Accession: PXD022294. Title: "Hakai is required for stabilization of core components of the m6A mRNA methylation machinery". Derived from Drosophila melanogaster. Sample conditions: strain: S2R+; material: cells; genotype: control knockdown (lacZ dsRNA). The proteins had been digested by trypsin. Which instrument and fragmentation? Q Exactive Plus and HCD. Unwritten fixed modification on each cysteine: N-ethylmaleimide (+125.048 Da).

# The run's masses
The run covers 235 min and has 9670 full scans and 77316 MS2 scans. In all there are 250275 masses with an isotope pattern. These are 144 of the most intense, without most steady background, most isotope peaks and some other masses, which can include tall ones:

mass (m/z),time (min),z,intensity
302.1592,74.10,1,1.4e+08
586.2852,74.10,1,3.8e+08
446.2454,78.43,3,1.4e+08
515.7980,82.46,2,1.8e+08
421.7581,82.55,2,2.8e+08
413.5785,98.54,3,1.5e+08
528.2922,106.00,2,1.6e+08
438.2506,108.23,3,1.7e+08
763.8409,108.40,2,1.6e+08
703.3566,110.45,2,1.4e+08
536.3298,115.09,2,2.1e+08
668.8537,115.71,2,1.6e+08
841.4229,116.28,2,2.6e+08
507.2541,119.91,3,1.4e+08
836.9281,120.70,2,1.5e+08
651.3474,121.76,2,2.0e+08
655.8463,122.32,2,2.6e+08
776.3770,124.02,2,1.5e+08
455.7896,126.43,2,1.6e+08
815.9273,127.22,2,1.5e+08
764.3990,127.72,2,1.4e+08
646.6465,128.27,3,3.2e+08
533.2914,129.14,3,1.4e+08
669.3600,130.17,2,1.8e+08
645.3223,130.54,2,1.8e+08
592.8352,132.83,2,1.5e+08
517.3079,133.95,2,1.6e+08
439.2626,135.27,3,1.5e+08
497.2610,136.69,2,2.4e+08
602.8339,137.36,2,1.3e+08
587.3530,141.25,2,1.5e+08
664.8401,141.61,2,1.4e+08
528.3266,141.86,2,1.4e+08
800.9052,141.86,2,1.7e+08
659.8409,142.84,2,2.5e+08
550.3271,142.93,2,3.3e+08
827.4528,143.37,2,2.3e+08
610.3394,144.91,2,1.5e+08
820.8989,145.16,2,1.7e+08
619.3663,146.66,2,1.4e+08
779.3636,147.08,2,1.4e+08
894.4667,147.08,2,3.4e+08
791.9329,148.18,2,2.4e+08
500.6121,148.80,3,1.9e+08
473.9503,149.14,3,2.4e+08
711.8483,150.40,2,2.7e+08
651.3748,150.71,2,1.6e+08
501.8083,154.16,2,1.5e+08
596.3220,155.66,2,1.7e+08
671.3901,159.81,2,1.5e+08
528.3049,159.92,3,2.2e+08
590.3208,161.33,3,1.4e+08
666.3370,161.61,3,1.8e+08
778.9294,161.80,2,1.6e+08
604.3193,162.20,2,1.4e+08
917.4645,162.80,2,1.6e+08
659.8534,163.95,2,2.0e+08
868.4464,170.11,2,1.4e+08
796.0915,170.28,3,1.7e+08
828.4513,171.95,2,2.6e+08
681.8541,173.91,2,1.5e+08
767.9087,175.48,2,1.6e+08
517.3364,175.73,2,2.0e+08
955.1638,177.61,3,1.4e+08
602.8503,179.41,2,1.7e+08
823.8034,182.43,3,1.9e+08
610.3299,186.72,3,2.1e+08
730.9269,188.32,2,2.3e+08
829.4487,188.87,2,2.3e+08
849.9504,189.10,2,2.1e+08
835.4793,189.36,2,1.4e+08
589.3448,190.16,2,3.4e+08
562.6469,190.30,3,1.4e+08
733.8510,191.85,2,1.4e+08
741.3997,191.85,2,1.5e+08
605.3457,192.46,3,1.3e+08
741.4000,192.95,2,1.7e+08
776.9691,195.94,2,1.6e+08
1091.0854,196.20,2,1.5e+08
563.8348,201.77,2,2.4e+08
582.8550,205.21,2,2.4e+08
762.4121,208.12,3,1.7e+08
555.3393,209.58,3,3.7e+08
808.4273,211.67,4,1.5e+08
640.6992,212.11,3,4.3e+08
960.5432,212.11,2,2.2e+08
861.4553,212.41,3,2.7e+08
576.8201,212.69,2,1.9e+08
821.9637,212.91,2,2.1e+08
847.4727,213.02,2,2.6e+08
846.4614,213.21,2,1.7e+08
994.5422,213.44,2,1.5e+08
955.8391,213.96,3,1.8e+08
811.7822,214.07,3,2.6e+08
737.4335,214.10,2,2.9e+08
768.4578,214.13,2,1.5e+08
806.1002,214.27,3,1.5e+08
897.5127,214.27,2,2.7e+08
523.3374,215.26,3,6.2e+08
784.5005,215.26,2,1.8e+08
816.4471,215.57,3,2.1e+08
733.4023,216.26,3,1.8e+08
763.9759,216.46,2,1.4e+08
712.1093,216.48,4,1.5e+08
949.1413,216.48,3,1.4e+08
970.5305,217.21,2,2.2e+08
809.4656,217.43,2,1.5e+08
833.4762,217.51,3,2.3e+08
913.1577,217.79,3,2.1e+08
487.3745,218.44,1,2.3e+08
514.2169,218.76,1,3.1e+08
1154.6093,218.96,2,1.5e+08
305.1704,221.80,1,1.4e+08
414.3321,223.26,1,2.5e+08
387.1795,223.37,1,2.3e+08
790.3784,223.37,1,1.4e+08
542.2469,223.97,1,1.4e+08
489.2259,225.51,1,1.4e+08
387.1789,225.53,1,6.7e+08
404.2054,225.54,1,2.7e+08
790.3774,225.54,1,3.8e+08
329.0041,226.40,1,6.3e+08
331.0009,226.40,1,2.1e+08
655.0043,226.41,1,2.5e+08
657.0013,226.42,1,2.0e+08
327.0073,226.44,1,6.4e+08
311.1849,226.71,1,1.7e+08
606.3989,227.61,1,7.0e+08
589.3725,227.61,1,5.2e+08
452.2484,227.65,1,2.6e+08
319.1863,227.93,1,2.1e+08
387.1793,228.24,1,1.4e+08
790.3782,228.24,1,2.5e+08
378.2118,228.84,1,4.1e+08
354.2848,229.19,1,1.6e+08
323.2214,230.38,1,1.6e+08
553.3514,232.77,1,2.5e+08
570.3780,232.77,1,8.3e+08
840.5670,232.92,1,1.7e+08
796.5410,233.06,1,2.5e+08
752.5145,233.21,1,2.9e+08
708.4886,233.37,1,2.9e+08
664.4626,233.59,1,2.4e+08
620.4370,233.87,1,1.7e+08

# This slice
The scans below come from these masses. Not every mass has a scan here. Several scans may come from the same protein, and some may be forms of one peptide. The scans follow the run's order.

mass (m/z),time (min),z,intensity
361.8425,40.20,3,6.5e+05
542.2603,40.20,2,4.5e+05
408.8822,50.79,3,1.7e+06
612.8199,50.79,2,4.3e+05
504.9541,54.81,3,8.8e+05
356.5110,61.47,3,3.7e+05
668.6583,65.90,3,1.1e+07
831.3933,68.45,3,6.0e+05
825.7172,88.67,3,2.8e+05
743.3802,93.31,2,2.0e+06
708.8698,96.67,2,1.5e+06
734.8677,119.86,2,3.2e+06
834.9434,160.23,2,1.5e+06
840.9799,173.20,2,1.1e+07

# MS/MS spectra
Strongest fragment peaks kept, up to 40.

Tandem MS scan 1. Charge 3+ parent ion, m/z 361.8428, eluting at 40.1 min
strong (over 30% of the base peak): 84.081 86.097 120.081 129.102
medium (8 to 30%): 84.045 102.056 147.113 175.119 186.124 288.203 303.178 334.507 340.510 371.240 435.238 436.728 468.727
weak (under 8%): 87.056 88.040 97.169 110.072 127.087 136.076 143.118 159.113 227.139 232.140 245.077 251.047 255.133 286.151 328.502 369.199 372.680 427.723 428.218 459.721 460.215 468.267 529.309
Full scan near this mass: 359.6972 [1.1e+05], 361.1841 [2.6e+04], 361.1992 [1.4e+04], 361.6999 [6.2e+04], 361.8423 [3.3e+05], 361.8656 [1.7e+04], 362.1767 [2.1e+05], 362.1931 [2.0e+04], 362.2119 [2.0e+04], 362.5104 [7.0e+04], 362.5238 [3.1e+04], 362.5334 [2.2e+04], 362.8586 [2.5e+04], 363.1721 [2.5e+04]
Assignments: y1+ +R = 175.119, y2+ +I = 288.203, y3+ +M[Oxidation] = 435.238, y7++ = 468.727, y3-CH4SO+ = 371.240, y7-CH4SO++ = 436.728, y7-H2O++ = 459.721, y7-NH3++ = 460.215, prec-CH4SO+++ = 340.510, internal DE = 245.077, imm E-H2O = 84.045, imm K-NH3 = 84.081, imm L/I = 86.097, imm D = 88.040, imm E = 102.056, imm F = 120.081
Suggested sequence: FKDEEM[Oxidation]IR
ID confidence: confident

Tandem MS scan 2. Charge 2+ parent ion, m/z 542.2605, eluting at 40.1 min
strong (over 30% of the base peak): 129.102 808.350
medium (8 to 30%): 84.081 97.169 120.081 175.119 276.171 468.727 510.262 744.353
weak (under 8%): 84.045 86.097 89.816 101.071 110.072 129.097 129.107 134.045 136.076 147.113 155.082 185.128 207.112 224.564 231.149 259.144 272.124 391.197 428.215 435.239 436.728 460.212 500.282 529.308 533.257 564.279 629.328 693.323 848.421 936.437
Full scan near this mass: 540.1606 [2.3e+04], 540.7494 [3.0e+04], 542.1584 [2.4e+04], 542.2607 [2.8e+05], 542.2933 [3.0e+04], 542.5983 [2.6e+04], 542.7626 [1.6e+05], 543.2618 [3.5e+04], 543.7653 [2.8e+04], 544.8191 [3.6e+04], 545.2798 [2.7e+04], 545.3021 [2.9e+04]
The same neutral mass as scan 1, in a different charge state and at about the same time. Recurring here: scan 1's y1+, y3+ and y7++.
Assignments: y1+ +R = 175.119, y3+ +M[Oxidation]I = 435.239, y4+ +E = 564.279, y5+ +E = 693.323, y6+ +D = 808.350, y7+ +K = 936.437, y7++ = 468.727, b2+ +FK = 276.171, b3+ +D = 391.197, y4-CH4SO+ = 500.282, y5-CH4SO+ = 629.328, y6-CH4SO+ = 744.353, y7-CH4SO++ = 436.728, y7-NH3++ = 460.212, b2-NH3+ = 259.144, prec-CH4SO++ = 510.262, prec-H2O++ = 533.257, imm E-H2O = 84.045, imm K-NH3 = 84.081, imm L/I = 86.097, imm F = 120.081
Suggested sequence: FKDEEM[Oxidation]IR
ID confidence: confident

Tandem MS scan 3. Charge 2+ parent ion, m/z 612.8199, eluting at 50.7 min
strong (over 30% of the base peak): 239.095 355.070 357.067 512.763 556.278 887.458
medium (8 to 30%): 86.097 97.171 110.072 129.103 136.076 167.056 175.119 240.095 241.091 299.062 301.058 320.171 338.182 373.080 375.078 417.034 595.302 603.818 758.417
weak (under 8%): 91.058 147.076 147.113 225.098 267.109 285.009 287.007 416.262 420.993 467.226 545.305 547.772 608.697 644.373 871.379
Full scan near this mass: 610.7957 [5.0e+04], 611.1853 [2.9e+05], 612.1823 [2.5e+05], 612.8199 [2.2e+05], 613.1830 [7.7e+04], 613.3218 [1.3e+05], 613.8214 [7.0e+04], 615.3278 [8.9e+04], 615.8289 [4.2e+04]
Assignments: y1+ +R = 175.119, y3+ +LQ = 416.262, y4+ +E = 545.305, y5+ +V = 644.373, y6+ +N = 758.417, y7+ +E = 887.458, y8++ +H = 512.763, y9++ +S = 556.278, b3+ +LSH = 338.182, b4+ +E = 467.226, b3-H2O+ = 320.171, prec-H2O++ = 603.818, internal SH = 225.098, internal HE = 267.109, imm L/I = 86.097, imm H = 110.072
Suggested sequence: LSHENVELQR
ID confidence: confident

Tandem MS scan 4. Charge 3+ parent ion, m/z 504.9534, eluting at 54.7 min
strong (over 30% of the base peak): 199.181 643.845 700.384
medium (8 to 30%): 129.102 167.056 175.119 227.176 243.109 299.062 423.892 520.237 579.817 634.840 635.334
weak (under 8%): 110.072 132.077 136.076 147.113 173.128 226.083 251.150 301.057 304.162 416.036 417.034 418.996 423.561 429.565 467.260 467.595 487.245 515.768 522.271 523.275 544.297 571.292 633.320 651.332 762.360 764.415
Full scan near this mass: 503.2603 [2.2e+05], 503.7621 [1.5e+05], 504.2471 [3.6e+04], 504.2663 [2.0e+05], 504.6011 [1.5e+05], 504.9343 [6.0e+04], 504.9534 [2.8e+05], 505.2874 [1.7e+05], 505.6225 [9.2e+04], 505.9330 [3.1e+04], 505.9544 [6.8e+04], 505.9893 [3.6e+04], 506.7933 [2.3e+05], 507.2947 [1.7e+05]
Assignments: y1+ +K = 147.113, y8++ = 544.297, y9++ +A = 579.817, y10++ +Q = 643.845, y10+++ = 429.565, y11++ +L = 700.384, y11+++ = 467.260, b2+ +LL = 227.176, y1-H2O+ = 129.102, y10-H2O++ = 634.840, y10-NH3++ = 635.334, a2+ = 199.181, y11+++ iso1 = 467.595
Suggested sequence: LLQAEREQLREK
ID confidence: fairly confident

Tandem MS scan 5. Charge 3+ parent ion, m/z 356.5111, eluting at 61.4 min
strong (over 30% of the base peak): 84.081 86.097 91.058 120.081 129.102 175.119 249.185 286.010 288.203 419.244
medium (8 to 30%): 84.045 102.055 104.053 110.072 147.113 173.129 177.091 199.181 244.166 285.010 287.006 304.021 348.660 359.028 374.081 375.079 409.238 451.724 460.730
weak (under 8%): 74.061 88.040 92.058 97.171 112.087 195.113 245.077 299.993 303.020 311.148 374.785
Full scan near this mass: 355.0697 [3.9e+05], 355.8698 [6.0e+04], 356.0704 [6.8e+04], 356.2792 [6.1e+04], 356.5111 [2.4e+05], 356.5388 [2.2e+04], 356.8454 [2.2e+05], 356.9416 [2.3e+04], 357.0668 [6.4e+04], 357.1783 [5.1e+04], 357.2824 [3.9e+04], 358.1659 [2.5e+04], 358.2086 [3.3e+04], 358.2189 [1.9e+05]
Against scan 2, the neutral mass is about 15.99 Da lighter. Recurring here: scan 2's y1+. Moved by the same mass, divided by the ion's charge: scan 2's y3+ to 419.244, y7++ to 460.730.
Assignments: y1+ +R = 175.119, y2+ +I = 288.203, y3+ +M = 419.244, y7++ = 460.730, y7-H2O++ = 451.724, imm E-H2O = 84.045, imm K-NH3 = 84.081, imm L/I = 86.097, imm D = 88.040, imm E = 102.055, imm M = 104.053, imm R-NH3 = 112.087, imm F = 120.081
Suggested sequence: FKDEEMIR
ID confidence: confident

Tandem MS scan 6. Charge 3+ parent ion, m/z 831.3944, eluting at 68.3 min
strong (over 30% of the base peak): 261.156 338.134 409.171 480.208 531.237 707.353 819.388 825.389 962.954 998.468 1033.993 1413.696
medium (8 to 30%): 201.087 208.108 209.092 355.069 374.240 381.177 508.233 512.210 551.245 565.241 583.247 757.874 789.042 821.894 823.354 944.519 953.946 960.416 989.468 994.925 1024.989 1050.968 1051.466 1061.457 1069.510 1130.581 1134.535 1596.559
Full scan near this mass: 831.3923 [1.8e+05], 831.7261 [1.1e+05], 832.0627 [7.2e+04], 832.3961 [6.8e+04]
Assignments: y2+ +NK = 261.156, y3+ +I = 374.240, y8+ = 944.519, y10+ +GE = 1130.581, y13+ +PGE = 1413.696, y13++ = 707.353, y14++ +T = 757.874, y18++ = 962.954, y19++ +A = 998.468, y20++ +A = 1033.993, y21++ +A = 1069.510, y18-H2O++ = 953.946, y19-H2O++ = 989.468, y20-H2O++ = 1024.989, b2-H2O+ = 208.108, b2-NH3+ = 209.092, b3-NH3+ = 338.134, b4-NH3+ = 409.171, b5-NH3+ = 480.208, b6-NH3+ = 551.245, b9-H2O+ = 823.354, b10-H2O+ = 960.416, b11-H2O+ = 1061.457, b11-H2O++ = 531.237, b20-NH3++ = 994.925, b21-H2O++ = 1050.968, b21-NH3++ = 1051.466, prec-H2O+++ = 825.389, internal EA = 201.087
Suggested sequence: QPEAAAGSEHTPGEGENSQQIINK
ID confidence: fairly confident

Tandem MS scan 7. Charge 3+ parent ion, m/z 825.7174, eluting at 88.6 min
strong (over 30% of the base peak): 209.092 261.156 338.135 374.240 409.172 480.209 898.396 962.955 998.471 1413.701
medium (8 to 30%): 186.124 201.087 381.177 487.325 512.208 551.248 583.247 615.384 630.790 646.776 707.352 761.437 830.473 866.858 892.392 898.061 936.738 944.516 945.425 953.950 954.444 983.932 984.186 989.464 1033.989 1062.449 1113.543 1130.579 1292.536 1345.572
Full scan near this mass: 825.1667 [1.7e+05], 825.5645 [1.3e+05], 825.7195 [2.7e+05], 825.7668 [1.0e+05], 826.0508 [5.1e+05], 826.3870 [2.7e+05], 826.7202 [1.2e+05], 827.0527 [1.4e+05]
Relative to scan 6, the neutral mass is about 17.03 Da lighter. The peaks in common include that scan's y3+, y8+, y10+, y13+, y13++, y18++, y19++ and y20++.
Assignments: y2+ +NK = 261.156, y3+ +I = 374.240, y4+ +I = 487.325, y5+ +Q = 615.384, y7+ +SQ = 830.473, y8+ +N = 944.516, y10+ +GE = 1130.579, y13+ +PGE = 1413.701, y13++ = 707.352, y18++ = 962.955, y19++ +A = 998.471, y20++ +A = 1033.989, b2+ +[Gln->pyro-Glu]-QP = 209.092, b3+ +E = 338.135, b4+ +A = 409.172, b5+ +A = 480.209, b6+ +A = 551.248, b11+ = 1062.449, b14+ +PGE = 1345.572, b18++ = 866.858, y18-H2O++ = 953.950, y18-NH3++ = 954.444, y19-H2O++ = 989.464, a4+ = 381.177, internal EA = 201.087
Suggested sequence: [Gln->pyro-Glu]-QPEAAAGSEHTPGEGENSQQIINK
ID confidence: confident

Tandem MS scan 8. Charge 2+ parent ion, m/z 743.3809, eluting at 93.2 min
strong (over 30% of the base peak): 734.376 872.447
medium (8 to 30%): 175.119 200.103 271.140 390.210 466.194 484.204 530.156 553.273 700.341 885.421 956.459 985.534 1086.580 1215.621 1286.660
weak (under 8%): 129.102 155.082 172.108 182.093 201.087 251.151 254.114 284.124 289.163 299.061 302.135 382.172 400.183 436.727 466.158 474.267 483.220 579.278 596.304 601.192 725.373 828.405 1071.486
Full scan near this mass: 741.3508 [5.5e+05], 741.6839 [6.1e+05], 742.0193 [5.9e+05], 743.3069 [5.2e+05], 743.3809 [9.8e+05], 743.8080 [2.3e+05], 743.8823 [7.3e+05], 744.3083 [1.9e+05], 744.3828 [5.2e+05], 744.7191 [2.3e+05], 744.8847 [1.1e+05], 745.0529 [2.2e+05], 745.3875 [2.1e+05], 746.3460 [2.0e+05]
Assignments: y1+ +R = 175.119, y4+ +AVE = 474.267, y8+ = 872.447, y8++ = 436.727, y9+ +L = 985.534, y10+ +T = 1086.580, y11+ +E = 1215.621, y12+ +A = 1286.660, b2+ +QA = 200.103, b3+ +A = 271.140, b4+ +E = 400.183, b2-H2O+ = 182.093, b3-NH3+ = 254.114, b4-H2O+ = 382.172, b5-H2O+ = 483.220, b5-NH3+ = 484.204, b6-H2O+ = 596.304, a2+ = 172.108, prec-H2O++ = 734.376, internal AE = 201.087, internal AET-H2O = 284.124, internal AET = 302.135
Suggested sequence: QAAETLPTAEAVER
ID confidence: confident

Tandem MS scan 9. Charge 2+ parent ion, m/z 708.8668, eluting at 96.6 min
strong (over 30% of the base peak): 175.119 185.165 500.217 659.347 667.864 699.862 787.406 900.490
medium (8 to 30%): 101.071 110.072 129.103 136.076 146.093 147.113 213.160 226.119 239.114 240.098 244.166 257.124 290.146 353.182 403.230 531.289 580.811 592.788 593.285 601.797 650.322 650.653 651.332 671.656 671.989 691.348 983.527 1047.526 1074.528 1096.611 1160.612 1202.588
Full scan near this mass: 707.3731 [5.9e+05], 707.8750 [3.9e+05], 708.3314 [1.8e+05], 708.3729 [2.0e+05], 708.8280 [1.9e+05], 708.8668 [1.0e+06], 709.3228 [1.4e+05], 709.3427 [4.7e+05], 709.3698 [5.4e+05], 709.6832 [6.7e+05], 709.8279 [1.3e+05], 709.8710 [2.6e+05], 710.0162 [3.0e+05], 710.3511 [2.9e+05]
Assignments: y1+ +R = 175.119, y2+ +D = 290.146, y3+ +L = 403.230, y4+ +Q = 531.289, y5+ +Q = 659.347, y6+ +Q = 787.406, y7+ +L = 900.490, y8+ +M[Oxidation] = 1047.526, y9+ +L = 1160.612, y9++ = 580.811, b2+ +QQ = 257.124, y8-CH4SO+ = 983.527, y9-CH4SO+ = 1096.611, b2-H2O+ = 239.114, b2-NH3+ = 240.098, b3-NH3+ = 353.182, b4-NH3+ = 500.217, a1+ = 101.071, prec-H2O++ = 699.862
Suggested sequence: QQLM[Oxidation]LQQQLDR
ID confidence: confident

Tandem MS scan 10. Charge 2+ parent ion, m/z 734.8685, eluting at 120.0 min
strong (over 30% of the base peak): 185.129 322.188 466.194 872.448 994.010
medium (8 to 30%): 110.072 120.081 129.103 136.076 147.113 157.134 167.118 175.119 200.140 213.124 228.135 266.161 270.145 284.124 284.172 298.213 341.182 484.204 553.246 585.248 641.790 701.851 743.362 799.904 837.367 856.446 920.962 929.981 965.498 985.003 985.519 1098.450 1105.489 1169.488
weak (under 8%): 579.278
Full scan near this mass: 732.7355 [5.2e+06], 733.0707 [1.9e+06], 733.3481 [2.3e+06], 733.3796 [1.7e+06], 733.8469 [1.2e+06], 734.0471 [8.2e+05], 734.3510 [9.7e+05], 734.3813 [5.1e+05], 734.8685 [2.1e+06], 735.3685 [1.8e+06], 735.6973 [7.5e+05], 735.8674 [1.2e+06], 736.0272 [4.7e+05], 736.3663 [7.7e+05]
Relative to scan 8, this peptide measures about 17.02 Da lighter. Recurring here: scan 8's y1+, y8+ and y9+.
Assignments: y1+ +R = 175.119, y8+ = 872.448, y9+ +L = 985.519, b5+ = 484.204, b5-H2O+ = 466.194, b6-H2O+ = 579.278, internal PTA = 270.145
Suggested sequence: [Gln->pyro-Glu]-QAAETLPTAEAVER
ID confidence: tentative

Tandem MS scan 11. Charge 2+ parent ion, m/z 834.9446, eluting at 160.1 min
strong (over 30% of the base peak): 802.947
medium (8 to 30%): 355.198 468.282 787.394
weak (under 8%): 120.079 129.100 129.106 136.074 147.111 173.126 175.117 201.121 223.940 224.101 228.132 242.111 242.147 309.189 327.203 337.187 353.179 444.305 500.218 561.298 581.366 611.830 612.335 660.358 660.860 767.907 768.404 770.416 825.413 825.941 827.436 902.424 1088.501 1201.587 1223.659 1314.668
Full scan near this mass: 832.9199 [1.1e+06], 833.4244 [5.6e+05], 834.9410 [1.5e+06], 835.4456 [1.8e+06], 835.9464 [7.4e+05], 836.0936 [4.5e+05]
Assignments: y1+ +R = 175.117, y3+ +RL = 444.305, b3+ +[Gln->pyro-Glu]-QQL = 353.179, b4+ +M[Oxidation] = 500.218, y12-H2O++ = 770.416, prec-CH4SO++ = 802.947, prec-H2O++ = 825.941
Suggested sequence: [Gln->pyro-Glu]-QQLM[Oxidation]LQQQLDRLR
ID confidence: fairly confident

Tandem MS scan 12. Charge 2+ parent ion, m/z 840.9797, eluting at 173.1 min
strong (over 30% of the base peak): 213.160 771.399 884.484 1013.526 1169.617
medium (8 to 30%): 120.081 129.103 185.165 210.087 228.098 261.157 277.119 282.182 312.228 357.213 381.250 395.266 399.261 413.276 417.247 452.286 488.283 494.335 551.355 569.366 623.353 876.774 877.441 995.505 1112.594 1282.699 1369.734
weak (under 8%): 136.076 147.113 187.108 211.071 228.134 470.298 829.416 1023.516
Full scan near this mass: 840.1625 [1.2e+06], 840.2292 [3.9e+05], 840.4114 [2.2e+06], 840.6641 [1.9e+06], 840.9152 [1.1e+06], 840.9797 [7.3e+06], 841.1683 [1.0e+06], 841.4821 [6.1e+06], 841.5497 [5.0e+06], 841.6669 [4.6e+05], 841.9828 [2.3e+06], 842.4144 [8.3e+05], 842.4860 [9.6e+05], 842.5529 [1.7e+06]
Assignments: y1+ +K = 147.113, y4+ +AQA = 417.247, y5+ +A = 488.283, y8+ +PAD = 771.399, y9+ +L = 884.484, y10+ +E = 1013.526, y11+ +V = 1112.594, y12+ +G = 1169.617, y13+ +L = 1282.699, y14+ +S = 1369.734, b2+ +LV = 213.160, b3+ +V = 312.228, b4+ +S = 399.261, b6+ +LG = 569.366, y1-H2O+ = 129.103, b4-H2O+ = 381.250, b5-H2O+ = 494.335, b6-H2O+ = 551.355, a2+ = 185.165, internal VS = 187.108, internal LPA = 282.182, internal VSLG = 357.213
Suggested sequence: LVVSLGVELPADAAQAK
ID confidence: confident

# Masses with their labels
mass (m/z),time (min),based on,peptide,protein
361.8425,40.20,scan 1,FKDEEM[Oxidation]IR,GM130
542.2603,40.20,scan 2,FKDEEM[Oxidation]IR,GM130
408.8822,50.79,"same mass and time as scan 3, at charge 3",LSHENVELQR,GM130
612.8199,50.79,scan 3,LSHENVELQR,GM130
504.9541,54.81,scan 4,LLQAEREQLREK,GM130
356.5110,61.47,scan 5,FKDEEMIR,GM130
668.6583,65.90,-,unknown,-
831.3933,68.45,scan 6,QPEAAAGSEHTPGEGENSQQIINK,GM130
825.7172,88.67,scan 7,[Gln->pyro-Glu]-QPEAAAGSEHTPGEGENSQQIINK,GM130
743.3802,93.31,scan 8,QAAETLPTAEAVER,GM130
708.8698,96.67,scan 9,QQLM[Oxidation]LQQQLDR,GM130
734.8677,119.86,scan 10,[Gln->pyro-Glu]-QAAETLPTAEAVER (uncertain),"GM130, if the peptide is right"
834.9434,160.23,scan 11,[Gln->pyro-Glu]-QQLM[Oxidation]LQQQLDRLR,GM130
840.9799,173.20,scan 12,LVVSLGVELPADAAQAK,GM130

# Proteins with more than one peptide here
- Scans 1, 2, 3, 4, 5, 6, 7, 8, 9, 11 and 12: 8 peptides of RE72291p (GM130, Q8IGK8). These scans cover residues 534-564, 672-685, 748-759 and 766-806 of its 840 residues. Scan 10 may belong here too.